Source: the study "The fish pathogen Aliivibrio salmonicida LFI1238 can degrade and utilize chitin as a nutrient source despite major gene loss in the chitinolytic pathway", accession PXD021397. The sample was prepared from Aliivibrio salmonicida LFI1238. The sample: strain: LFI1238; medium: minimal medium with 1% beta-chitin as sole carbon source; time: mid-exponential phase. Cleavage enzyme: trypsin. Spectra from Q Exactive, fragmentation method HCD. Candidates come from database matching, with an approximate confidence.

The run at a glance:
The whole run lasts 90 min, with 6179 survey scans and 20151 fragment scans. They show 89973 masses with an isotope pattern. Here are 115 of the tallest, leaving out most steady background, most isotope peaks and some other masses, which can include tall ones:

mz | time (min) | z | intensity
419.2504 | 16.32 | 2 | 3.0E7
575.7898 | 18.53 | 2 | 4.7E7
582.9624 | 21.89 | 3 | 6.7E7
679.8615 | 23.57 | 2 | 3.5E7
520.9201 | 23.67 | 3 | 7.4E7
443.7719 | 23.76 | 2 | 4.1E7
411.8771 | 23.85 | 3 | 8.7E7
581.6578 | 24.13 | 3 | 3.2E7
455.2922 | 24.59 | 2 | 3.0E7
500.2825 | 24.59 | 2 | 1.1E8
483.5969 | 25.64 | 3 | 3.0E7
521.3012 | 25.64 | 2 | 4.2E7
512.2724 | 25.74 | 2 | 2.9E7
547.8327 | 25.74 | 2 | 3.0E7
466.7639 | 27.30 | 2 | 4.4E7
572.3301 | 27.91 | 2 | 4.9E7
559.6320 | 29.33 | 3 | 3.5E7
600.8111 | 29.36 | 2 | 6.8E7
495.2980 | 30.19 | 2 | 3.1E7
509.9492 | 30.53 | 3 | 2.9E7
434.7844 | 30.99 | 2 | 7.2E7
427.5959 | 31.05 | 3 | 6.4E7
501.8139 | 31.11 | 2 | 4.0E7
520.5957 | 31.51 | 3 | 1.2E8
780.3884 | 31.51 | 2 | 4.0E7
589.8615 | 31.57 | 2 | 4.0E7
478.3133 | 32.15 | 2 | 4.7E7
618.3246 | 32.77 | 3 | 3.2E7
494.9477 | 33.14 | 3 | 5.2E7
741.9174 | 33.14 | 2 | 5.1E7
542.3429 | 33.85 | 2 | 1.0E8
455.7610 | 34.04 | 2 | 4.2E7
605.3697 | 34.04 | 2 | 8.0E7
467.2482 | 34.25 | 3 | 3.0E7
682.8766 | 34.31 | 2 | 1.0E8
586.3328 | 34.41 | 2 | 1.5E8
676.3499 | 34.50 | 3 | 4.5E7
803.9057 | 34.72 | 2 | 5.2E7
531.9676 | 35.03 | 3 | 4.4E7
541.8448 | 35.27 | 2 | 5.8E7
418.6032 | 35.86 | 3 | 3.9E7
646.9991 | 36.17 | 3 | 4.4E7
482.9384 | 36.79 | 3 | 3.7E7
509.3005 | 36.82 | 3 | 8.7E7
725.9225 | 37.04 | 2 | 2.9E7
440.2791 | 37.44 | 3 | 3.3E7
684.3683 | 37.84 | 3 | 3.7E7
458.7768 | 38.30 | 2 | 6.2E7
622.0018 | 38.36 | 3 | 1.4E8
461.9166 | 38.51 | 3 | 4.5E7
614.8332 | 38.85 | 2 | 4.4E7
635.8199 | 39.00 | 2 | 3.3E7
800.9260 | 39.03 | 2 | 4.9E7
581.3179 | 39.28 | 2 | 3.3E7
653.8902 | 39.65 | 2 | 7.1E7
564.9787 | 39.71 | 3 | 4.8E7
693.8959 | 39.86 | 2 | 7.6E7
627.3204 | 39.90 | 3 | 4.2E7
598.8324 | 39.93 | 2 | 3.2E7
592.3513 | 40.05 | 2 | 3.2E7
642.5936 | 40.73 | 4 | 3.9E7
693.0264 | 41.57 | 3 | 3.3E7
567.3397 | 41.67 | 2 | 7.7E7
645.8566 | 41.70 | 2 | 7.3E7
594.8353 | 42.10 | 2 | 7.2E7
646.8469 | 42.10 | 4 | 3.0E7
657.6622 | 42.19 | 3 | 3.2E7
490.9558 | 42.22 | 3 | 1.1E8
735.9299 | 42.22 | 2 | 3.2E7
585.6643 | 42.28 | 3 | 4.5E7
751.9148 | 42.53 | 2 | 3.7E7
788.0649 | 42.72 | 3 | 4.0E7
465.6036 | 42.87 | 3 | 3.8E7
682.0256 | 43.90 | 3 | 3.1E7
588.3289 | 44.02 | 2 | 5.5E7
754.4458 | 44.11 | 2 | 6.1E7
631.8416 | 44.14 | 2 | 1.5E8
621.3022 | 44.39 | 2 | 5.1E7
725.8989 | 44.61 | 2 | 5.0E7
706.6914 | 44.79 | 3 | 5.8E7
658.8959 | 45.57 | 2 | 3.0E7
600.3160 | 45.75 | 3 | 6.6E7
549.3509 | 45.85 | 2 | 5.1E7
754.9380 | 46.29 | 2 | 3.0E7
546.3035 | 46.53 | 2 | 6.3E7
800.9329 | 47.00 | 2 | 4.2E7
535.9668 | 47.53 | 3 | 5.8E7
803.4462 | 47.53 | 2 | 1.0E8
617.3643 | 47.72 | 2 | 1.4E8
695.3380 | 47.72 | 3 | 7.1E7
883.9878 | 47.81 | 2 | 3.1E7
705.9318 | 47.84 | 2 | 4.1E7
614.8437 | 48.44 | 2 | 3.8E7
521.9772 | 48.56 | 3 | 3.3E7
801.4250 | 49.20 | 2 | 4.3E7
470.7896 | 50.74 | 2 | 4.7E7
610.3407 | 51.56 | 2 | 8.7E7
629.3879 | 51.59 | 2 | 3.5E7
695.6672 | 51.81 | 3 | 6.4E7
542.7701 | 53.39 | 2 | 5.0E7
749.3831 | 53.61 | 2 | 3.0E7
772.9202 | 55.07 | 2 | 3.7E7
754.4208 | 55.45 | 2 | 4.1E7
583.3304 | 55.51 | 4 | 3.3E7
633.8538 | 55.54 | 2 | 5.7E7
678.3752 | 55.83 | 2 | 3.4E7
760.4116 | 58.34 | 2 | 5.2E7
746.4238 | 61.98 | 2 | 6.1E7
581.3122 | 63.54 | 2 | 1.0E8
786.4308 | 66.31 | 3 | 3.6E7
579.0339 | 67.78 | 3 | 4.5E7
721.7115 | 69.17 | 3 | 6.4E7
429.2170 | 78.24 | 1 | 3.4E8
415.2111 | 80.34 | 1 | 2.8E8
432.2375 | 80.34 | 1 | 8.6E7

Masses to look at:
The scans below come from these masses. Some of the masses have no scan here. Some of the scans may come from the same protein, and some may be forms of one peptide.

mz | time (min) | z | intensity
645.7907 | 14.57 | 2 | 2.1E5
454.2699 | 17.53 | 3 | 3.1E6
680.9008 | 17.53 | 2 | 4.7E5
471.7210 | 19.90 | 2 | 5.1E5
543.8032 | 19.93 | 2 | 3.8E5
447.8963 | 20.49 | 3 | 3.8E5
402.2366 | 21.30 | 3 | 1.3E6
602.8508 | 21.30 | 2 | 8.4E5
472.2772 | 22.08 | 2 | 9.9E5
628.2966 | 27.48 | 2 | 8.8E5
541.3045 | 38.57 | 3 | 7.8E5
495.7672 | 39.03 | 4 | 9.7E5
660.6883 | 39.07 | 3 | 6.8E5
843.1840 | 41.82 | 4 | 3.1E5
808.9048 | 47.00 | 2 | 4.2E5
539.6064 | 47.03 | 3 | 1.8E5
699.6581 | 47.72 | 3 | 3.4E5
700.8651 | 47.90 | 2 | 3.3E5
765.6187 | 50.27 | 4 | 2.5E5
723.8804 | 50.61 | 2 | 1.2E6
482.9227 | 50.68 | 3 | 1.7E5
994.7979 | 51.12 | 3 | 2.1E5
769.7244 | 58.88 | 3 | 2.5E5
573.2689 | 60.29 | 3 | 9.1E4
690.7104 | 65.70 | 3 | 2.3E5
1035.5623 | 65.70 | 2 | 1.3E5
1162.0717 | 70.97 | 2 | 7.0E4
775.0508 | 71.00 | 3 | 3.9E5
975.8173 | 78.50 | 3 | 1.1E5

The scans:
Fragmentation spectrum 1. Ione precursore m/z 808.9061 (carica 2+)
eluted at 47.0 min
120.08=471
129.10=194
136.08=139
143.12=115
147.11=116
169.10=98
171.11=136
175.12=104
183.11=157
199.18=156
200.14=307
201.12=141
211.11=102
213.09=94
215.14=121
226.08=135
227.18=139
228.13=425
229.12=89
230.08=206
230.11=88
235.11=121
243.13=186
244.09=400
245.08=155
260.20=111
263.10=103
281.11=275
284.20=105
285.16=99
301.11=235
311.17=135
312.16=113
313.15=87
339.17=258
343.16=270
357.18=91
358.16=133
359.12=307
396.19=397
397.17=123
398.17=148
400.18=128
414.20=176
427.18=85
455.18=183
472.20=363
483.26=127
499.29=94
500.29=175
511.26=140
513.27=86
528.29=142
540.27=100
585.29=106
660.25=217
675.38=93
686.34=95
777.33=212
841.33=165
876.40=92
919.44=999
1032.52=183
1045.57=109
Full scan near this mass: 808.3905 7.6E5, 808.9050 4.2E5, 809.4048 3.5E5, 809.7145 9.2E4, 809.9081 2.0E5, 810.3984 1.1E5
Match: INDELLPAMNMDLK - very strong, 99%
Source protein: glycerophosphodiester phosphodiesterase (glpQ, B6EMY9)
Matched peaks: y1 (147.11) | y2 (260.20) | y8 (919.44) | y9 (1032.52) | b2 (228.13) | b3 (343.16) | b4 (472.20) | b5 (585.29) | y1-H2O (129.10) | b2-NH3 (211.11) | b4-NH3 (455.18) | a2 (200.14) | internal-DEL (358.16) | internal-NDE (359.12) | internal-PAMNMD (660.25)

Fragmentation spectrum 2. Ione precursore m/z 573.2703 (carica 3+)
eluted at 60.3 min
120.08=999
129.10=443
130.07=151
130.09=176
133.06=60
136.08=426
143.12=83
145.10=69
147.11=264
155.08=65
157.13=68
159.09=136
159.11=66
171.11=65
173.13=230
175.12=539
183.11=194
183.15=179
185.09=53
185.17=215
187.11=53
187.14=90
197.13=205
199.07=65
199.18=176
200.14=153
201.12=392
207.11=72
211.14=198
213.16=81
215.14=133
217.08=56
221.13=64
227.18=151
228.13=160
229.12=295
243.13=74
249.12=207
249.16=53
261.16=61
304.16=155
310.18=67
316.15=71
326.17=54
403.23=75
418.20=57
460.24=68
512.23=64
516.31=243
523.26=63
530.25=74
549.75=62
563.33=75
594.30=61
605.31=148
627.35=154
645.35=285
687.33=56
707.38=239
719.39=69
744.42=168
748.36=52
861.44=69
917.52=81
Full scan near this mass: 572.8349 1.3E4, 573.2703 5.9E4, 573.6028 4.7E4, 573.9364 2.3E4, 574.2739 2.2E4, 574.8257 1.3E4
Match: no reliable match

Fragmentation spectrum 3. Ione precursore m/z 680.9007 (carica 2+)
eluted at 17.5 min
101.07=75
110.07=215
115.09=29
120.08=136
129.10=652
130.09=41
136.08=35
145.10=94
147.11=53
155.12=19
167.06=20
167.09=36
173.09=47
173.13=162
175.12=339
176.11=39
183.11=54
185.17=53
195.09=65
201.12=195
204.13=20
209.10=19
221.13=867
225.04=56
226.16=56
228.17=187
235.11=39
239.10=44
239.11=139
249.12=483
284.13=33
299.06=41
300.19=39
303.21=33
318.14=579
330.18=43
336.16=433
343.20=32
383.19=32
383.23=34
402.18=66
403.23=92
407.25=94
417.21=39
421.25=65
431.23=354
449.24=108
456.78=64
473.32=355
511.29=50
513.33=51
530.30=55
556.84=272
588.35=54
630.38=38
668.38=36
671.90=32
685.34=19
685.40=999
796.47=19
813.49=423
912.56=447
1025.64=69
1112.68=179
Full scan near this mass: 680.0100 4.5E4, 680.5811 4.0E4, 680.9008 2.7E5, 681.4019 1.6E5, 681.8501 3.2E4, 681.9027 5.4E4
Match: TFSIVKPDAVKR - very strong, 99%
Source protein: Nucleoside diphosphate kinase (ndk, B6EGY3)
Matched peaks: y1 (175.12) | y2 (303.21) | y4 (473.32) | y5 (588.35) | y6 (685.40) | y6++ (343.20) | y7 (813.49) | y7++ (407.25) | y8 (912.56) | y8++ (456.78) | y9 (1025.64) | y9++ (513.33) | y10 (1112.68) | y10++ (556.84) | y11++ (630.38) | b2 (249.12) | b3 (336.16) | b4 (449.24) | y6-NH3 (668.38) | y7-NH3 (796.47) | b3-H2O (318.14) | b4-H2O (431.23) | b5-H2O (530.30) | a2 (221.13) | a4 (421.25) | precursor-H2O++ (671.90) | internal-SI-CO (173.13) | internal-SI-H2O (183.11) | internal-SI (201.12) | internal-KP (226.16) | internal-VK (228.17) | internal-FS (235.11) | internal-PDA (284.13) | internal-SIV (300.19) | internal-PDAV (383.19) | internal-PDAVK (511.29) | F immonium (120.08)

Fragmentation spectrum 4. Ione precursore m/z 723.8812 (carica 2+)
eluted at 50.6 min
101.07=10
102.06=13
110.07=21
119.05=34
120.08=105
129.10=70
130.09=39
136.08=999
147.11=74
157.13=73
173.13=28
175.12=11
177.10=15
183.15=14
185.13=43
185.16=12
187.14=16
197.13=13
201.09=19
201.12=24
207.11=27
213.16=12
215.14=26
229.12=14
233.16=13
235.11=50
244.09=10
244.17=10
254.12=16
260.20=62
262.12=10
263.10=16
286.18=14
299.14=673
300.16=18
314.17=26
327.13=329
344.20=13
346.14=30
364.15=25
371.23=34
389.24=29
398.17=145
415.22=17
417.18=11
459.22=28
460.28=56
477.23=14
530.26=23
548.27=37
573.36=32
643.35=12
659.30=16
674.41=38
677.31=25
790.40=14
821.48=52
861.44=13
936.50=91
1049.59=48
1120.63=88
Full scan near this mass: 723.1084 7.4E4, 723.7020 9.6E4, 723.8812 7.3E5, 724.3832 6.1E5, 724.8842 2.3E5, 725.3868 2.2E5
Match: YYAIDFTLAEIK - very strong, 99%
Source protein: glycerophosphodiester phosphodiesterase (glpQ, B6EMY9)
Matched peaks: y1 (147.11) | y2 (260.20) | y3 (389.24) | y4 (460.28) | y5 (573.36) | y6 (674.41) | y7 (821.48) | y8 (936.50) | y9 (1049.59) | y10 (1120.63) | b2 (327.13) | b3 (398.17) | y1-H2O (129.10) | y1-NH3 (130.09) | y3-H2O (371.23) | a2 (299.14) | internal-AI-CO (157.13) | internal-AI (185.13) | internal-TL-CO (187.14) | internal-TL-H2O (197.13) | internal-AE (201.09) | internal-ID-CO (201.12) | internal-YA-CO (207.11) | internal-TL (215.14) | internal-ID (229.12) | internal-YA (235.11) | internal-DF (263.10) | internal-TLA (286.18) | internal-AID (300.16) | internal-LAE (314.17) | internal-DFT-H2O (346.14) | internal-DFT (364.15) | internal-TLAE (415.22) | internal-IDFT (477.23) | E immonium (102.06) | F immonium (120.08) | Y immonium (136.08)

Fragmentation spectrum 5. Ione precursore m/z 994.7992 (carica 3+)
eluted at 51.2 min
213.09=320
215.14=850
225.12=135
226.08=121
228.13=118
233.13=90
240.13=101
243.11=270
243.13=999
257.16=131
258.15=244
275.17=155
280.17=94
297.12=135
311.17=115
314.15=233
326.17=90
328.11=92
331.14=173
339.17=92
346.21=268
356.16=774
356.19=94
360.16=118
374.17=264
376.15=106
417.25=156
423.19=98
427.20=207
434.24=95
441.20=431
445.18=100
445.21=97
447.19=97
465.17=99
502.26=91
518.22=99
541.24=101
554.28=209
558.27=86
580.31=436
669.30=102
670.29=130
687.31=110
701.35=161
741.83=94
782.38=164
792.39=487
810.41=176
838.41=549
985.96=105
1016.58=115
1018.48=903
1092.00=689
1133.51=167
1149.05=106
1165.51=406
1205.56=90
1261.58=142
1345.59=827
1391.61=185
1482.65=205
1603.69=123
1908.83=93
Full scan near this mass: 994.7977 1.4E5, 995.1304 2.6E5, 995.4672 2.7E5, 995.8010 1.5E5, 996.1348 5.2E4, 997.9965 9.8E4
Match: ELMAQNIPDLDLFHPDDPEPDYAAQK - very strong, 99%
Source protein: Protein PmbA (Protein TldE) (pmbA, B6EM96)
Matched peaks: y2 (275.17) | y3 (346.21) | y4 (417.25) | y5 (580.31) | y7 (792.39) | y9 (1018.48) | y10 (1133.51) | y12 (1345.59) | y13 (1482.65) | y13++ (741.83) | y17++ (985.96) | y19++ (1092.00) | y21++ (1205.56) | b2 (243.13) | b3 (374.17) | b4 (445.21) | b6 (687.31) | y2-H2O (257.16) | y2-NH3 (258.15) | y6-H2O++ (339.17) | b2-H2O (225.12) | b3-H2O (356.16) | b4-H2O (427.20) | b6-H2O (669.30) | b6-NH3 (670.29) | b7-H2O (782.38) | a2 (215.14) | internal-PD (213.09) | internal-NI (228.13) | internal-QN (243.11) | internal-AQN (314.15) | internal-IPD (326.17) | internal-PDD (328.11) | internal-MAQ (331.14) | internal-QNI (356.19) | internal-PDY (376.15) | internal-PDLD (441.20) | internal-MAQN (445.18) | internal-PDYA (447.19) | internal-HPDD (465.17) | internal-PDYAA (518.22) | internal-PDLDL (554.28) | internal-PDLDLF (701.35)

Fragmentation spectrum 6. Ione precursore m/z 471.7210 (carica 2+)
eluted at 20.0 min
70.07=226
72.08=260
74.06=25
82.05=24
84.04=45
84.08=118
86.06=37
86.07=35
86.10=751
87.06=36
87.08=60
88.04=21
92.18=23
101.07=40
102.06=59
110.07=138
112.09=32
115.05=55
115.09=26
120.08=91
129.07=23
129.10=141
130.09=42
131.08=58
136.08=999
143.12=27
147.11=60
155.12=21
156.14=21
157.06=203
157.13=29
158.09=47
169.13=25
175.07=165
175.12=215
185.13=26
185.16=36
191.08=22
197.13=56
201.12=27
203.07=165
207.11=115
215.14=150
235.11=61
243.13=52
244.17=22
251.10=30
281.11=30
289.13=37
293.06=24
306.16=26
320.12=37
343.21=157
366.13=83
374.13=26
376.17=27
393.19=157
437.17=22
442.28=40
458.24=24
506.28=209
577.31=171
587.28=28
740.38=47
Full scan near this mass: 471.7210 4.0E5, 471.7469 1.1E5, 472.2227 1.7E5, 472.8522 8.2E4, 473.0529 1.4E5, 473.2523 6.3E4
Match: SDYAISMR - very strong, 99%
Source protein: Nucleoside diphosphate kinase (ndk, B6EGY3)
Matched peaks: y1 (175.12) | y2 (306.16) | y3 (393.19) | y4 (506.28) | y5 (577.31) | y6 (740.38) | b2 (203.07) | b3 (366.13) | b4 (437.17) | y1-NH3 (158.09) | y2-NH3 (289.13) | y3-NH3 (376.17) | a2 (175.07) | internal-AI-CO (157.13) | internal-AI (185.13) | internal-IS (201.12) | internal-YA-CO (207.11) | internal-YA (235.11) | L/I immonium (86.10) | D immonium (88.04) | R-NH3 immonium (112.09) | Y immonium (136.08)

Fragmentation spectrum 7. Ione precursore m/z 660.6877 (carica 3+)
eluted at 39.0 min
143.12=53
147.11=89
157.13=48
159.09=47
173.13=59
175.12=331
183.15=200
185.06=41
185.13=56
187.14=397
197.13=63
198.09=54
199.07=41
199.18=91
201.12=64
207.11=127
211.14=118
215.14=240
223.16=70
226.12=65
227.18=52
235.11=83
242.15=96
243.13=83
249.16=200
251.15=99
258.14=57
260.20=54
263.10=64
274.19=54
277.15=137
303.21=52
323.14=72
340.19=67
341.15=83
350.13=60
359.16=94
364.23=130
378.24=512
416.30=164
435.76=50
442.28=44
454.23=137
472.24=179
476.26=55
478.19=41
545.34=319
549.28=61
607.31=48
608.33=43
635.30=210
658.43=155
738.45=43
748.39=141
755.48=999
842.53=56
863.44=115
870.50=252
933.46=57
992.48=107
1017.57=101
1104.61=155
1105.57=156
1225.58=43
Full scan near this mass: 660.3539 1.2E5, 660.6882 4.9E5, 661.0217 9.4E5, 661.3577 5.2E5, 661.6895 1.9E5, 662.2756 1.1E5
Match: DDKIYLQSFDPIELKR - very strong, 99%
Source protein: glycerophosphodiester phosphodiesterase (glpQ, B6EMY9)
Matched peaks: y1 (175.12) | y2 (303.21) | y3 (416.30) | y4 (545.34) | y5 (658.43) | y6 (755.48) | y6++ (378.24) | y7 (870.50) | y7++ (435.76) | y8 (1017.57) | y9 (1104.61) | b3 (359.16) | b4 (472.24) | b5 (635.30) | b6 (748.39) | b10 (1225.58) | y6-NH3 (738.45) | y10-NH3++ (608.33) | b3-H2O (341.15) | b4-H2O (454.23) | a5 (607.31) | internal-PI-CO (183.15) | internal-SF-CO (207.11) | internal-PI (211.14) | internal-IE-CO (215.14) | internal-SF (235.11) | internal-LQ (242.15) | internal-IE (243.13) | internal-IY-CO (249.16) | internal-FD (263.10) | internal-IY (277.15) | internal-PIE (340.19) | internal-SFD (350.13) | internal-QSFD (478.19)

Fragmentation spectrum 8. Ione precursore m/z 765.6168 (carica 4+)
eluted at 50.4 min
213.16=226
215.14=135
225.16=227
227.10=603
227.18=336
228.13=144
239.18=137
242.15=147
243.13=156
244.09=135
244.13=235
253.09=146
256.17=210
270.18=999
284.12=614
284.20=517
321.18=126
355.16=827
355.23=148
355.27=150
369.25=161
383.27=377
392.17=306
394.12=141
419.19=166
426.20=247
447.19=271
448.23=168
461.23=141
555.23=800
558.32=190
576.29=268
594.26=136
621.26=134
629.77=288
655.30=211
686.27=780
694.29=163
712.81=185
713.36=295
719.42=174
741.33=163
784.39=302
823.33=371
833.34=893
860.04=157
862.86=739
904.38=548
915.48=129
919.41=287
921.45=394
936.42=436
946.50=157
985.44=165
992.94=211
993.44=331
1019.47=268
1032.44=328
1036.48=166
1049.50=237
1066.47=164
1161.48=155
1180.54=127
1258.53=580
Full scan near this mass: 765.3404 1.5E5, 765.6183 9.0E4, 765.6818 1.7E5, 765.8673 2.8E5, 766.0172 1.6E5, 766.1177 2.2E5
Match: GVLIVPGEYFFIGQDDSWDHAHQC[+57.0215]LR - very strong, 99%
Source protein: Valine--pyruvate aminotransferase (Alanine--valine transaminase) (avtA, B6EGT1)
Matched peaks: y3 (448.23) | y4 (576.29) | y6 (784.39) | y7 (921.45) | y7++ (461.23) | y8 (1036.48) | y10++ (655.30) | y11++ (712.81) | y14++ (862.86) | y15++ (919.41) | y16++ (992.94) | y17++ (1066.47) | y21+++ (860.04) | b3 (270.18) | b4 (383.27) | a4 (355.27) | internal-PGE (284.12) | internal-PGEY (447.19) | internal-PGEYF (594.26) | internal-PGEYFF (741.33) | y16++ M+1 (993.44)

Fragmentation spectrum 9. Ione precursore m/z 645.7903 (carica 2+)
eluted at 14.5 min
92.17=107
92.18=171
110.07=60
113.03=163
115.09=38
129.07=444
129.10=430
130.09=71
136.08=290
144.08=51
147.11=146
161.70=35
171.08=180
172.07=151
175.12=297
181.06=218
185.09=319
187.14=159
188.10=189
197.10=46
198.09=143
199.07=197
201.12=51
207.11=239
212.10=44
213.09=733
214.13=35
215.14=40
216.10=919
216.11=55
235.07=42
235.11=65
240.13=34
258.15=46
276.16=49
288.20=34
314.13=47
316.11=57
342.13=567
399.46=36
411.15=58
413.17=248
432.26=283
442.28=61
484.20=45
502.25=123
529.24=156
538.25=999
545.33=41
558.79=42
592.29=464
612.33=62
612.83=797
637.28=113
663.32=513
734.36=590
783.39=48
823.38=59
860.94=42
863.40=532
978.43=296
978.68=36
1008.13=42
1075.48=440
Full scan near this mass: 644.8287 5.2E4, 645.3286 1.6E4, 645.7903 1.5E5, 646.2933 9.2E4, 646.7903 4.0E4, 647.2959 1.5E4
Match: TNPDEAAC[+57.0215]GSLR - very strong, 99%
Source protein: Nucleoside diphosphate kinase (ndk, B6EGY3)
Matched peaks: y1 (175.12) | y2 (288.20) | y4 (432.26) | y5 (592.29) | y6 (663.32) | y7 (734.36) | y8 (863.40) | y9 (978.43) | y10 (1075.48) | y10++ (538.25) | b2 (216.10) | y10-H2O++ (529.24) | b2-H2O (198.09) | b2-NH3 (199.07) | b4-NH3 (411.15) | a2 (188.10) | precursor-NH3++ (637.28) | internal-PD-CO (185.09) | internal-SL (201.12) | internal-NP (212.10) | internal-PD (213.09) | internal-GSL-H2O (240.13) | internal-GSL (258.15) | internal-DEA (316.11) | internal-PDE (342.13) | internal-PDEA (413.17) | internal-PDEAA (484.20)

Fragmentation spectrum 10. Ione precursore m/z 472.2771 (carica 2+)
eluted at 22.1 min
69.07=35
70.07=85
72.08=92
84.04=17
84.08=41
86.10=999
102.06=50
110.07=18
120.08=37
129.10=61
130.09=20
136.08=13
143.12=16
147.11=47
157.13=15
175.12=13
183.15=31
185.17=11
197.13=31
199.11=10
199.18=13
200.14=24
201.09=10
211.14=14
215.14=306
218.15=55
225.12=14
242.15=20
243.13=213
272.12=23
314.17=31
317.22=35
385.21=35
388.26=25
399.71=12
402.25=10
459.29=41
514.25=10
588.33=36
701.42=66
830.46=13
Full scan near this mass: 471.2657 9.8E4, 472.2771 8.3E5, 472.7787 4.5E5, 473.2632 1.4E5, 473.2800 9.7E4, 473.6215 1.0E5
Match: IELEAAVAK - very strong, 99%
Source protein: Protein PmbA (Protein TldE) (pmbA, B6EM96)
Matched peaks: y1 (147.11) | y2 (218.15) | y3 (317.22) | y4 (388.26) | y5 (459.29) | y6 (588.33) | y7 (701.42) | y8 (830.46) | b2 (243.13) | y1-H2O (129.10) | y1-NH3 (130.09) | y2-H2O (200.14) | b2-H2O (225.12) | a2 (215.14) | internal-EA (201.09) | internal-AAV (242.15) | internal-EAA (272.12) | internal-LEA (314.17) | internal-LEAA (385.21) | V immonium (72.08) | E-H2O immonium (84.04) | K-NH3 immonium (84.08) | L/I immonium (86.10) | E immonium (102.06)

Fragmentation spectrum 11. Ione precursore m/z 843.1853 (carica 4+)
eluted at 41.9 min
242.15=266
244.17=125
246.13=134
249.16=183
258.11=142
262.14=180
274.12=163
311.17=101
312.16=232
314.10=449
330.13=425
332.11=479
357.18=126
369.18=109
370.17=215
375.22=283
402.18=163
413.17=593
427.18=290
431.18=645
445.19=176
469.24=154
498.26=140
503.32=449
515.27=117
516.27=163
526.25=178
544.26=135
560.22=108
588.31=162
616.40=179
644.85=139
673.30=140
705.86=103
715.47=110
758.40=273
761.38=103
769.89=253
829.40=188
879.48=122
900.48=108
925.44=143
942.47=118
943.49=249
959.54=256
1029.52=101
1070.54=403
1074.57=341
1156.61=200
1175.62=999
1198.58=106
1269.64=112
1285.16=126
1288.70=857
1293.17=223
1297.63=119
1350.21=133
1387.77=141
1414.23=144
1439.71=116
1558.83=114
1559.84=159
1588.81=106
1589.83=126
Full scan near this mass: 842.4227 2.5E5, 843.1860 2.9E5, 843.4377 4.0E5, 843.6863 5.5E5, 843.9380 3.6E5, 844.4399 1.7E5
Match: VDDTIGAIC[+57.0215]ISRPTNPTGNVITDDEVIKLDK - very strong, 99%
Source protein: Valine--pyruvate aminotransferase (Alanine--valine transaminase) (avtA, B6EGT1)
Matched peaks: y2 (262.14) | y3 (375.22) | y4 (503.32) | y5 (616.40) | y6 (715.47) | y8 (959.54) | y9 (1074.57) | y10 (1175.62) | y10++ (588.31) | y11 (1288.70) | y11++ (644.85) | y12 (1387.77) | y14 (1558.83) | y21++ (1156.61) | y23++ (1293.17) | b3 (330.13) | b4 (431.18) | b5 (544.26) | b4-H2O (413.17) | b5-H2O (526.25) | a5 (516.27) | internal-IGA (242.15) | internal-IC[+57.0215]-CO (246.13) | internal-IC[+57.0215] (274.12) | internal-DDT-H2O (314.10) | internal-DDT (332.11) | internal-NPTG (370.17) | internal-GAIC[+57.0215] (402.18) | internal-DDTI (445.19) | internal-PTGNV (469.24) | y14 M+1 (1559.84)

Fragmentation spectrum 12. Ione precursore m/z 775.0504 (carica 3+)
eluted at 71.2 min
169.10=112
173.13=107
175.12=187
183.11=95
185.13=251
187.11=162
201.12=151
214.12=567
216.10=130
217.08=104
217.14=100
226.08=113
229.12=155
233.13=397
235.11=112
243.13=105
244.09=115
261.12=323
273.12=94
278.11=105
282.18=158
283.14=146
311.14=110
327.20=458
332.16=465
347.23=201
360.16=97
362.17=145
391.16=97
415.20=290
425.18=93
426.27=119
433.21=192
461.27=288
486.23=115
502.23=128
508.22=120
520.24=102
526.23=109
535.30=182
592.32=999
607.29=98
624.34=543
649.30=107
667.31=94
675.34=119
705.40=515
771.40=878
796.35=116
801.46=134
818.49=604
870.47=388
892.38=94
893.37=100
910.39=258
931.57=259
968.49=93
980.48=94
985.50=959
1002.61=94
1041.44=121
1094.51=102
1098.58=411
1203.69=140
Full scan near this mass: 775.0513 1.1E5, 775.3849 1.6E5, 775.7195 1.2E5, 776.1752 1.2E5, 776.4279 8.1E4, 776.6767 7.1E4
Match: IAPYATSFENMLDVFYNTVK - very strong, 99%
Source protein: glycerophosphodiester phosphodiesterase (glpQ, B6EMY9)
Matched peaks: y3 (347.23) | y4 (461.27) | y5 (624.34) | y6 (771.40) | y7 (870.47) | y8 (985.50) | y9 (1098.58) | b2 (185.13) | b3 (282.18) | b9 (980.48) | b10 (1094.51) | internal-APY (332.16) | internal-MLD (360.16) | internal-DVF (362.17) | internal-FEN (391.16) | internal-FYN (425.18) | internal-PYAT (433.21) | internal-PYATS (520.24) | internal-FYNT (526.23) | internal-PYATSF (667.31)

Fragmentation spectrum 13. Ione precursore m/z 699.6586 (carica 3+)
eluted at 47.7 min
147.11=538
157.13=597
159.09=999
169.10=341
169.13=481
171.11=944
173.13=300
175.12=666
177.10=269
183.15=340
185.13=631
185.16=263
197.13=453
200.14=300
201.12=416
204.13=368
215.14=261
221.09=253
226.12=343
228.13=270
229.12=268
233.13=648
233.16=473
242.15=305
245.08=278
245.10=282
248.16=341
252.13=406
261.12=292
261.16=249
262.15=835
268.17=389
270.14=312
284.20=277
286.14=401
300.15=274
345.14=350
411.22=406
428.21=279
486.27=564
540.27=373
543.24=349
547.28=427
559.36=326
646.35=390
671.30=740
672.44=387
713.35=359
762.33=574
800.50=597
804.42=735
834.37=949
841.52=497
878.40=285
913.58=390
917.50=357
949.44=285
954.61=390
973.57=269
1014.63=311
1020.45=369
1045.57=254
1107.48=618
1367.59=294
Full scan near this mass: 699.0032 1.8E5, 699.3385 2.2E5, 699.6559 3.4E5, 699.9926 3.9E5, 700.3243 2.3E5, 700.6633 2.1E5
Match: M[+15.9949]LDSGELIAAMANYDGPQGK - strong, 85%
Source protein: Valine--pyruvate aminotransferase (Alanine--valine transaminase) (avtA, B6EGT1)
Matched peaks: y1 (147.11) | y2 (204.13) | y5 (486.27) | y8 (878.40) | y9 (949.44) | b2 (261.12) | b7 (762.33) | b2-CH4SO (197.13) | a2 (233.13)
Looks chimeric with: YGYTLQILALSR, 2+, precursor 699.39. Ions: y1 (175.12) | b2 (221.09) | y2 (262.15) | y5 (559.36) | y6 (672.44) | y7 (800.50) | y8 (913.58) | y9 (1014.63)

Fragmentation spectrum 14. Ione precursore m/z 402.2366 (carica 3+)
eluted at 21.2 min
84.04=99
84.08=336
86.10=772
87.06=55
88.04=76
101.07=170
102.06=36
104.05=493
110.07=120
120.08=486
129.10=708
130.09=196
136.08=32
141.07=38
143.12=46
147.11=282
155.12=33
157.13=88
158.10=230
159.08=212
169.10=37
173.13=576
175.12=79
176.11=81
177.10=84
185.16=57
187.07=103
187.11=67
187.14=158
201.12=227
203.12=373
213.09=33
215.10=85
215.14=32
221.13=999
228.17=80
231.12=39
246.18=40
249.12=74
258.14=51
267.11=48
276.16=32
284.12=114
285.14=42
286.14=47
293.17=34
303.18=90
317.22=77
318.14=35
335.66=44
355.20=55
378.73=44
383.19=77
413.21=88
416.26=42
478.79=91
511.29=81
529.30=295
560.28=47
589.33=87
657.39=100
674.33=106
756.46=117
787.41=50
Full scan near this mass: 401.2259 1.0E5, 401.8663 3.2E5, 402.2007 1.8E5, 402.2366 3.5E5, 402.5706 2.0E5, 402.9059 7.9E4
Against scan 3, the neutral mass is about 156.10 Da lighter. Shared peaks include that scan's b2. Shifted by that mass: scan 3's y2 to 147.11 (y1 here), y4 to 317.22 (y3 here), y6 to 529.30 (y5 here), y7 to 657.39 (y6 here), y8 to 756.46 (y7 here).
Match: TFSIVKPDAVK - very strong, 99%
Source protein: Nucleoside diphosphate kinase (ndk, B6EGY3)
Matched peaks: y1 (147.11) | y2 (246.18) | y3 (317.22) | y5 (529.30) | y6 (657.39) | y7 (756.46) | y7++ (378.73) | y9++ (478.79) | b2 (249.12) | y1-H2O (129.10) | y1-NH3 (130.09) | y2-H2O (228.17) | y5-H2O (511.29) | b3-H2O (318.14) | a2 (221.13) | internal-PDA (284.12) | internal-DAV (286.14) | internal-PDAV (383.19) | K-NH3 immonium (84.08) | L/I immonium (86.10) | D immonium (88.04) | F immonium (120.08)
Looks chimeric with: MVDALNFHEK, 3+, precursor 401.87. Ions: b2 (231.12) | y2 (276.16) | y3 (413.21) | y4 (560.28) | y5 (674.33) | y6 (787.41)

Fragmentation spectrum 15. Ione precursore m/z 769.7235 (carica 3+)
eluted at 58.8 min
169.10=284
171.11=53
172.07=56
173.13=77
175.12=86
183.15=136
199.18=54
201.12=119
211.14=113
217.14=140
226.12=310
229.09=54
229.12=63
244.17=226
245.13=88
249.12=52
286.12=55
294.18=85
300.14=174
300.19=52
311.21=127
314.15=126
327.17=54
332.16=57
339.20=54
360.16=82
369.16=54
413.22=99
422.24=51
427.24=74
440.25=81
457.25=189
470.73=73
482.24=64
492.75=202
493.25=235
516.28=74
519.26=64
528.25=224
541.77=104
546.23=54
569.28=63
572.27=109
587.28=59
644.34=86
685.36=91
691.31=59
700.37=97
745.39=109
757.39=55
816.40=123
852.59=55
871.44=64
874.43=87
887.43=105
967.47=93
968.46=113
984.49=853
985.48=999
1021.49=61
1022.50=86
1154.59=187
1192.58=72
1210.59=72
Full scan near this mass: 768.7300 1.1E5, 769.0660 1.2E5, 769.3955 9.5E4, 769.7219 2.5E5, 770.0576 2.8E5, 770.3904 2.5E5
Match: TPGAIM[+15.9949]LGGGNPAGIPAMLDYFK - very strong, 99%
Source protein: Valine--pyruvate aminotransferase (Alanine--valine transaminase) (avtA, B6EGT1)
Matched peaks: y2 (294.18) | y3 (457.25) | y4 (572.27) | y5 (685.36) | y6 (816.40) | y7 (887.43) | y8 (984.49) | y8++ (492.75) | y10 (1154.59) | b4 (327.17) | b5 (440.25) | b6 (587.28) | b7 (700.37) | b8 (757.39) | b10 (871.44) | b11 (985.48) | b14 (1210.59) | b5-H2O (422.24) | b6-H2O (569.28) | b11-H2O (967.47) | b11-NH3 (968.46) | b14-H2O (1192.58) | a2 (171.11) | internal-PA (169.10) | internal-GN (172.07) | internal-IP-CO (183.15) | internal-LD-CO (201.12) | internal-IP (211.14) | internal-ML-CO (217.14) | internal-PGA (226.12) | internal-GGN (229.09) | internal-LD (229.12) | internal-ML (245.13) | internal-GGGN (286.12) | internal-PAM (300.14) | internal-AIM[+15.9949] (332.16) | internal-PGAI (339.20) | internal-MLD (360.16) | internal-IPAM (413.22) | internal-PAMLD (528.25) | internal-PAMLDY (691.31) | y8++ M+1 (493.25)

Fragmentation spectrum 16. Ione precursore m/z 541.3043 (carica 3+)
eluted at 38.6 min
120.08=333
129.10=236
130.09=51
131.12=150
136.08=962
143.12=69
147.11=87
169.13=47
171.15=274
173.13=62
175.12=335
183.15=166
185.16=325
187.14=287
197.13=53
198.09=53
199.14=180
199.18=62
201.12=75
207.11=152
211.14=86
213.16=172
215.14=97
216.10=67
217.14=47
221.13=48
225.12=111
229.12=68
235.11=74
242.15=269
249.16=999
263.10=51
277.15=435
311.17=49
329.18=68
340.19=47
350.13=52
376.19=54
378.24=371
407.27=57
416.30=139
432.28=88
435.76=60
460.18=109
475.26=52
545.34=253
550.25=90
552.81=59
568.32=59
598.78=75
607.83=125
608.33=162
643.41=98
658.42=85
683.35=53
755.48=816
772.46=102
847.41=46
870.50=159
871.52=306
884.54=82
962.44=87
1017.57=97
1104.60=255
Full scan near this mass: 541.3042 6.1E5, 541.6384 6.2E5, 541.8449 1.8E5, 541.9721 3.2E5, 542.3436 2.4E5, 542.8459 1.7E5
Relative to scan 7, the neutral mass is about 358.15 Da lighter. Shared peaks include scan 7's y4, y5, y6, y6++, y7, y7++, y8 and y9. Moved by the same mass: that scan's b5 to 277.15 (b2 here).
Match: IYLQSFDPIELKR - very strong, 99%
Source protein: glycerophosphodiester phosphodiesterase (glpQ, B6EMY9)
Matched peaks: y1 (175.12) | y3 (416.30) | y4 (545.34) | y5 (658.42) | y6 (755.48) | y6++ (378.24) | y7 (870.50) | y7++ (435.76) | y8 (1017.57) | y9 (1104.60) | y9++ (552.81) | b2 (277.15) | y10-H2O++ (607.83) | y10-NH3++ (608.33) | a2 (249.16) | internal-PI-CO (183.15) | internal-QS-H2O (198.09) | internal-SF-CO (207.11) | internal-PI (211.14) | internal-QS (216.10) | internal-SF (235.11) | internal-LQ (242.15) | internal-FD (263.10) | internal-LQS-H2O (311.17) | internal-LQS (329.18) | internal-PIE (340.19) | internal-SFD (350.13) | F immonium (120.08) | Y immonium (136.08)

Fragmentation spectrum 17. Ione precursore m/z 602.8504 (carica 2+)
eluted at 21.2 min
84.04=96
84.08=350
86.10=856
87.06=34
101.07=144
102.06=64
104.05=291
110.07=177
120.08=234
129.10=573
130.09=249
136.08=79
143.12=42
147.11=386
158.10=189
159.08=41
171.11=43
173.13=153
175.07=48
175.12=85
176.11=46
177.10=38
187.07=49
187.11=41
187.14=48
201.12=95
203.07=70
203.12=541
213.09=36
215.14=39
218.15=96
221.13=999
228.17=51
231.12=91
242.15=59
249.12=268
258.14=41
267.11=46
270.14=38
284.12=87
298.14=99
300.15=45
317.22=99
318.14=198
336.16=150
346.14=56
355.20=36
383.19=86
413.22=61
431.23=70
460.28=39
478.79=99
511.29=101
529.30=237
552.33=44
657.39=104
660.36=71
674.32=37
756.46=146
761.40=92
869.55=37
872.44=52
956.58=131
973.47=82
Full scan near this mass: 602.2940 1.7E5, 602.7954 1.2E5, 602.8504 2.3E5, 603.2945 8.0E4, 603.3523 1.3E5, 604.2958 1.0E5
Same neutral mass as scan 14, at another charge and at about the same time. Recurring here: scan 14's b2, y1, y3, y5, y6, y7 and y9++.
Match: TFSIVKPDAVK - very strong, 99%
Source protein: Nucleoside diphosphate kinase (ndk, B6EGY3)
Matched peaks: y1 (147.11) | y3 (317.22) | y5 (529.30) | y6 (657.39) | y7 (756.46) | y8 (869.55) | y9 (956.58) | y9++ (478.79) | y10++ (552.33) | b2 (249.12) | b3 (336.16) | y1-H2O (129.10) | y1-NH3 (130.09) | y2-H2O (228.17) | y5-H2O (511.29) | b2-H2O (231.12) | b3-H2O (318.14) | b4-H2O (431.23) | a2 (221.13) | internal-AV-CO (143.12) | internal-DA-CO (159.08) | internal-AV (171.11) | internal-SI-CO (173.13) | internal-DA (187.07) | internal-SI (201.12) | internal-PD (213.09) | internal-PDA (284.12) | internal-PDAV (383.19) | K-NH3 immonium (84.08) | L/I immonium (86.10) | F immonium (120.08)
Looks chimeric with: MVDALNFHEK, 2+, precursor 602.30. Ions: b3 (346.14) | y3 (413.22) | y5 (674.32) | y8 (973.47)

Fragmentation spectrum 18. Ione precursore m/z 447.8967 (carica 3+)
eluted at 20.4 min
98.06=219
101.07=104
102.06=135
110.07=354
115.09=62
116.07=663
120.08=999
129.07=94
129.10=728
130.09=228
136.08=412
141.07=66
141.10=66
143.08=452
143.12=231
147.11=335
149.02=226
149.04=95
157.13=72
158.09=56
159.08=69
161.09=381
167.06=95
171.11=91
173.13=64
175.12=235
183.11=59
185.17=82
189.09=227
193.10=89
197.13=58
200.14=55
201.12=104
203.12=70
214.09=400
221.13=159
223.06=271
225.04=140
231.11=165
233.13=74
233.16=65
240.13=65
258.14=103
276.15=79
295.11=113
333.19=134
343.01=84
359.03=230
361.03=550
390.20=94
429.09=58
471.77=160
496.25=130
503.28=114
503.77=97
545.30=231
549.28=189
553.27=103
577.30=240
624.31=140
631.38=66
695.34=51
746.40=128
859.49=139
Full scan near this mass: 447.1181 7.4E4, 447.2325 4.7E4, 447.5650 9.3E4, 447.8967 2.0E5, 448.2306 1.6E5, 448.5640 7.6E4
Match: STFM[+15.9949]LDKLNEK - very strong, 99%
Source protein: Protein PmbA (Protein TldE) (pmbA, B6EM96)
Matched peaks: y1 (147.11) | y2 (276.15) | y3 (390.20) | y4 (503.28) | y5 (631.38) | y6 (746.40) | y7 (859.49) | y8++ (503.77) | y9++ (577.30) | b2 (189.09) | y1-H2O (129.10) | y1-NH3 (130.09) | y2-H2O (258.14) | y8-CH4SO++ (471.77) | y9-CH4SO++ (545.30) | a2 (161.09) | E immonium (102.06) | F immonium (120.08)

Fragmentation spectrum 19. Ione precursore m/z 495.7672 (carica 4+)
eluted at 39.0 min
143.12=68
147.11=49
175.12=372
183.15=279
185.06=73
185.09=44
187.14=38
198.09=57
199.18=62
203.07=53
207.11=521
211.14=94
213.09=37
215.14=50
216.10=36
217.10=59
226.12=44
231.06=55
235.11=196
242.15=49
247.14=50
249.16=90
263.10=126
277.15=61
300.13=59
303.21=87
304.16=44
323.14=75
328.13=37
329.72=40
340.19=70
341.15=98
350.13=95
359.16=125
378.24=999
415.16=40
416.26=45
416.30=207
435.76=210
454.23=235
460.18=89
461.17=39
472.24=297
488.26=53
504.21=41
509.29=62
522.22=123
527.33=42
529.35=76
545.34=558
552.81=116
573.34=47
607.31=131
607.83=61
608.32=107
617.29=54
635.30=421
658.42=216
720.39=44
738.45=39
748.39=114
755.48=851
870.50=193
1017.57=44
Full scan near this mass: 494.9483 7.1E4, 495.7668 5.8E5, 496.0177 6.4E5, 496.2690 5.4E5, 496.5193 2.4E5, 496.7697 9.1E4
Same neutral mass as scan 7, in a different charge state and at about the same time. The peaks in common include that scan's y3, y4, y5, y6, y6++, y7, y7++ and y8.
Match: DDKIYLQSFDPIELKR - very strong, 99%
Source protein: glycerophosphodiester phosphodiesterase (glpQ, B6EMY9)
Matched peaks: y1 (175.12) | y2 (303.21) | y3 (416.30) | y4 (545.34) | y5 (658.42) | y5++ (329.72) | y6 (755.48) | y6++ (378.24) | y7 (870.50) | y7++ (435.76) | y8 (1017.57) | y8++ (509.29) | y9++ (552.81) | b2 (231.06) | b3 (359.16) | b4 (472.24) | b5 (635.30) | b6 (748.39) | y4-H2O (527.33) | y6-NH3 (738.45) | y10-H2O++ (607.83) | y10-NH3++ (608.32) | b3-H2O (341.15) | b4-H2O (454.23) | b5-H2O (617.29) | a2 (203.07) | a5 (607.31) | a6 (720.39) | internal-PI-CO (183.15) | internal-DP-CO (185.09) | internal-QS-H2O (198.09) | internal-SF-CO (207.11) | internal-PI (211.14) | internal-DP (213.09) | internal-QS (216.10) | internal-SF-H2O (217.10) | internal-SF (235.11) | internal-LQ (242.15) | internal-IY-CO (249.16) | internal-FD (263.10) | internal-IY (277.15) | internal-PIE (340.19) | internal-SFD (350.13)

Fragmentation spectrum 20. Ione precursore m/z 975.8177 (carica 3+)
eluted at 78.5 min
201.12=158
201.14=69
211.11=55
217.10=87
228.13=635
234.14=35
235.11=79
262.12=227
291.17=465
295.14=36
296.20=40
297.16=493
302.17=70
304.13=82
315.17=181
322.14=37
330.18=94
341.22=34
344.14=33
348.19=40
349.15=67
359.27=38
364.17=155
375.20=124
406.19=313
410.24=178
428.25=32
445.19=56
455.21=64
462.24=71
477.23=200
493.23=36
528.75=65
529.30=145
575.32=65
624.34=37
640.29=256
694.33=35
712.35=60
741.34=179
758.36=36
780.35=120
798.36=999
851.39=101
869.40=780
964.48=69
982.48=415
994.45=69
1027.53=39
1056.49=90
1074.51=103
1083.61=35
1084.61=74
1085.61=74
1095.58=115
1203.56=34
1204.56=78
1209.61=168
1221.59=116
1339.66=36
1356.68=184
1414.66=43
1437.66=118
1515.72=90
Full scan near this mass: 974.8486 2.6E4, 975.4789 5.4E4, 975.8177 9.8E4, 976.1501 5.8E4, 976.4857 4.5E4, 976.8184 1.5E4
Match: NISLTN[+0.9840]GSQSAFFSLFNLLAGTYADGSK selected as M+1 - strong, 85% or NISLTNGSQ[+0.9840]SAFFSLFNLLAGTYADGSK selected as M+1 - very weak, 5%
Source protein: Valine--pyruvate aminotransferase (Alanine--valine transaminase) (avtA, B6EGT1)
Matched peaks, assuming the first: y2 (234.14) | y3 (291.17) | y4 (406.19) | y5 (477.23) | y6 (640.29) | y7 (741.34) | y8 (798.36) | y9 (869.40) | y10 (982.48) | y11 (1095.58) | y12 (1209.61) | y13 (1356.68) | b2 (228.13) | b3 (315.17) | b4 (428.25) | b5 (529.30) | b11 (1074.51) | b12 (1221.59) | y8-H2O (780.35) | y9-H2O (851.39) | y10-H2O (964.48) | y13-NH3 (1339.66) | b2-NH3 (211.11) | b3-H2O (297.16) | b4-H2O (410.24) | b11-H2O (1056.49) | b12-H2O (1203.56) | b14-H2O (1437.66) | internal-IS (201.12) | internal-FS-H2O (217.10) | internal-FS (235.11) | internal-FN (262.12) | internal-FF (295.14) | internal-SLT (302.17) | internal-GTY-H2O (304.13) | internal-GTY (322.14) | internal-FSL-H2O (330.18) | internal-NLL (341.22) | internal-FSL (348.19) | internal-LFN (375.20) | internal-SLFN (462.24) | b12-H2O M+1 (1204.56)

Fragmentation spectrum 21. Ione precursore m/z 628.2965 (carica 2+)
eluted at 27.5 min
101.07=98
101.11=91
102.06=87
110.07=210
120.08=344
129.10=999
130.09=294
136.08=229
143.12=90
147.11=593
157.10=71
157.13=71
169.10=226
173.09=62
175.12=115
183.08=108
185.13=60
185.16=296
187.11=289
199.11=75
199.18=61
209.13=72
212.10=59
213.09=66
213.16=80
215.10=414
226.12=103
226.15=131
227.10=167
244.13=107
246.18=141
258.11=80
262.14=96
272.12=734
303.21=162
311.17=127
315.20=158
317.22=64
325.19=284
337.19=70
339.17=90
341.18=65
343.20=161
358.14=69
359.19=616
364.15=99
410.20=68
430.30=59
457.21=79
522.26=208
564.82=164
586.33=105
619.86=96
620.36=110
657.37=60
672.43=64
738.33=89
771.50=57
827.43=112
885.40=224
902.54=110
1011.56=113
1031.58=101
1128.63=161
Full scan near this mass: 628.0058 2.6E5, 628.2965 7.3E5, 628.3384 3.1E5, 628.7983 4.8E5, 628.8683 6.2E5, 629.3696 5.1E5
Match: VDGVFTDYPDK - very strong, 99%
Source protein: glycerophosphodiester phosphodiesterase (glpQ, B6EMY9)
Matched peaks: y1 (147.11) | y2 (262.14) | y3 (359.19) | y4 (522.26) | y6 (738.33) | y7 (885.40) | b2 (215.10) | b3 (272.12) | y1-H2O (129.10) | y1-NH3 (130.09) | y3-H2O (341.18) | a2 (187.11) | a3 (244.13) | internal-GV (157.10) | internal-PD (213.09) | internal-FTD (364.15) | K immonium (101.11) | F immonium (120.08) | Y immonium (136.08)
Looks chimeric with: KPEMVIELAVK, 2+, precursor 628.87. Ions: b2 (226.15) | y2 (246.18) | y3 (317.22) | y4 (430.30) | y6 (672.43) | y7 (771.50) | b7 (827.43) | y8 (902.54) | b9 (1011.56) | y9 (1031.58) | y10 (1128.63)

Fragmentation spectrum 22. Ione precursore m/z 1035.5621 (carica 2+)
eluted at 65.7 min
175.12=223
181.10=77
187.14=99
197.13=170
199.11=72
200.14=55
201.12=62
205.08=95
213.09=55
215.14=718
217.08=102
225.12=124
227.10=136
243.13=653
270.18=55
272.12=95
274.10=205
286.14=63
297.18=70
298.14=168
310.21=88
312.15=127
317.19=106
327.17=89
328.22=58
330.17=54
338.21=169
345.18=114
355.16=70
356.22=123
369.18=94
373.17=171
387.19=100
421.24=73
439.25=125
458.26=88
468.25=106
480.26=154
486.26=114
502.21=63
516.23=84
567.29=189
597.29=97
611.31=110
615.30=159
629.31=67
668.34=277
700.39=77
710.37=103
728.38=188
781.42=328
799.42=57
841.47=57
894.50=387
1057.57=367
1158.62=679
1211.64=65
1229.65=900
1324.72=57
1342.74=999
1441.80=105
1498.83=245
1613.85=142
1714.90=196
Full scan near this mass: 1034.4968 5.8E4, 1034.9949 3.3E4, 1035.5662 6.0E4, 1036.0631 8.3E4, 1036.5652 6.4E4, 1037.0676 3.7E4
Match: EIITDGVLATYLLTSYAAR - very strong, 99%
Source protein: Protein PmbA (Protein TldE) (pmbA, B6EM96)
Matched peaks: y1 (175.12) | y3 (317.19) | y4 (480.26) | y5 (567.29) | y6 (668.34) | y7 (781.42) | y8 (894.50) | y9 (1057.57) | y10 (1158.62) | y11 (1229.65) | y12 (1342.74) | y13 (1441.80) | y14 (1498.83) | y15 (1613.85) | y16 (1714.90) | b2 (243.13) | b3 (356.22) | b6 (629.31) | b7 (728.38) | b8 (841.47) | y11-H2O (1211.64) | y12-H2O (1324.72) | b2-H2O (225.12) | b3-H2O (338.21) | b4-H2O (439.25) | b6-H2O (611.31) | b7-H2O (710.37) | a2 (215.14) | a3 (328.22) | a7 (700.39) | internal-TD (217.08) | internal-GVL (270.18) | internal-DGV (272.12) | internal-TDG (274.10) | internal-ITD-H2O (312.15) | internal-ITD (330.17) | internal-TDGV (373.17) | internal-ITDG (387.19)

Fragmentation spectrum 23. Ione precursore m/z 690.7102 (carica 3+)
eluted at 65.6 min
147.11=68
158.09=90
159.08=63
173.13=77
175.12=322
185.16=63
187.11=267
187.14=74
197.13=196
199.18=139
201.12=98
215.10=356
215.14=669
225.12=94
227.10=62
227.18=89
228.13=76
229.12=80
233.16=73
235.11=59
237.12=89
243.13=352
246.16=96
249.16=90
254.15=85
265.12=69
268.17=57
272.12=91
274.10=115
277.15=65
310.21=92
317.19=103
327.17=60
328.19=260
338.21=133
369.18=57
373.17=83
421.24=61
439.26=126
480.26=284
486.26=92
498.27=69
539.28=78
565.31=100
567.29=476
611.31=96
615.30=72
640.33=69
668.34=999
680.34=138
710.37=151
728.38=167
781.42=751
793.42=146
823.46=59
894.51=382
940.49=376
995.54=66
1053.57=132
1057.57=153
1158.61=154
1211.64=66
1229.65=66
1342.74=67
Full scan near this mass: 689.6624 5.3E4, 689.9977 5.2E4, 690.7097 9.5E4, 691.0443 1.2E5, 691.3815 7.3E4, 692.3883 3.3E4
The same neutral mass as scan 22, at another charge and at about the same time. The peaks in common include that scan's y5, y6, y7, y8, y9, y10, y11 and y12.
Match: EIITDGVLATYLLTSYAAR - very strong, 99%
Source protein: Protein PmbA (Protein TldE) (pmbA, B6EM96)
Matched peaks: y1 (175.12) | y2 (246.16) | y3 (317.19) | y4 (480.26) | y5 (567.29) | y6 (668.34) | y7 (781.42) | y8 (894.51) | y9 (1057.57) | y10 (1158.61) | y11 (1229.65) | y12 (1342.74) | b2 (243.13) | b7 (728.38) | y1-NH3 (158.09) | y11-H2O (1211.64) | b2-H2O (225.12) | b3-H2O (338.21) | b4-H2O (439.26) | b6-H2O (611.31) | b7-H2O (710.37) | b8-H2O (823.46) | b10-H2O (995.54) | a2 (215.14) | internal-II-CO (199.18) | internal-II (227.18) | internal-YA (235.11) | internal-TY-CO (237.12) | internal-YL-CO (249.16) | internal-TY (265.12) | internal-DGV (272.12) | internal-TDG (274.10) | internal-YL (277.15) | internal-TDGV (373.17)

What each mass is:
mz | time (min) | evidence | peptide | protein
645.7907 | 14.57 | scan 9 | TNPDEAAC[+57.0215]GSLR | ndk
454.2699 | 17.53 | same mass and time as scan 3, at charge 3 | TFSIVKPDAVKR | ndk
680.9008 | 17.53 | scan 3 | TFSIVKPDAVKR | ndk
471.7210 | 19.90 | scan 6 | SDYAISMR | ndk
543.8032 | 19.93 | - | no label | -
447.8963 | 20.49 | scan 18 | STFM[+15.9949]LDKLNEK | pmbA
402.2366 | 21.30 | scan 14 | TFSIVKPDAVK | ndk
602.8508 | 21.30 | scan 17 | TFSIVKPDAVK | ndk
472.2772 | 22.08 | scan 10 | IELEAAVAK | pmbA
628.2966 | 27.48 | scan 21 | VDGVFTDYPDK | glpQ
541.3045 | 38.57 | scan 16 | IYLQSFDPIELKR | glpQ
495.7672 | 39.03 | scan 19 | DDKIYLQSFDPIELKR | glpQ
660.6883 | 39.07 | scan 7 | DDKIYLQSFDPIELKR | glpQ
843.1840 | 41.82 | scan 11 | VDDTIGAIC[+57.0215]ISRPTNPTGNVITDDEVIKLDK | avtA
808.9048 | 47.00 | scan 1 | INDELLPAMNMDLK | glpQ
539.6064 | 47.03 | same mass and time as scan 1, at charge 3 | INDELLPAMNMDLK | glpQ
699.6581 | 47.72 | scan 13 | M[+15.9949]LDSGELIAAMANYDGPQGK | avtA
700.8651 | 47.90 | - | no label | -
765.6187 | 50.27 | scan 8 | GVLIVPGEYFFIGQDDSWDHAHQC[+57.0215]LR | avtA
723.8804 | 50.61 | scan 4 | YYAIDFTLAEIK | glpQ
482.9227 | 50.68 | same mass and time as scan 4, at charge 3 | YYAIDFTLAEIK | glpQ
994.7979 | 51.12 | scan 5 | ELMAQNIPDLDLFHPDDPEPDYAAQK | pmbA
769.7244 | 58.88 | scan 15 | TPGAIM[+15.9949]LGGGNPAGIPAMLDYFK | avtA
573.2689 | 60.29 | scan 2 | no label | -
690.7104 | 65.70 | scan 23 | EIITDGVLATYLLTSYAAR | pmbA
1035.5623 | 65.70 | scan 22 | EIITDGVLATYLLTSYAAR | pmbA
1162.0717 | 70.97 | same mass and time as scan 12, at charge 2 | IAPYATSFENMLDVFYNTVK | glpQ
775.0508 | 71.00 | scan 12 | IAPYATSFENMLDVFYNTVK | glpQ
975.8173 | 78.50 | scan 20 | NISLTN[+0.9840]GSQSAFFSLFNLLAGTYADGSK selected as M+1 | avtA

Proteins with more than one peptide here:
- Scans 1, 4, 7, 12, 16, 19 and 21: 6 peptides of glycerophosphodiester phosphodiesterase (glpQ, B6EMY9). These scans cover residues 94-105, 195-224 and 314-344 of its 352 residues.
- Scans 3, 6, 9, 14 and 17: 4 peptides of Nucleoside diphosphate kinase (ndk, B6EGY3). These scans cover residues 6-17 and 93-112 of its 144 residues.
- Scans 5, 10, 18, 22 and 23: 4 peptides of Protein PmbA (Protein TldE) (pmbA, B6EM96). These scans cover residues 12-20, 111-136, 270-280 and 314-332 of its 447 residues.
- Scans 8, 11, 13, 15 and 20: 5 peptides of Valine--pyruvate aminotransferase (Alanine--valine transaminase) (avtA, B6EGT1). These scans cover residues 29-51, 57-76, 99-126, 176-206 and 363-388 of its 415 residues.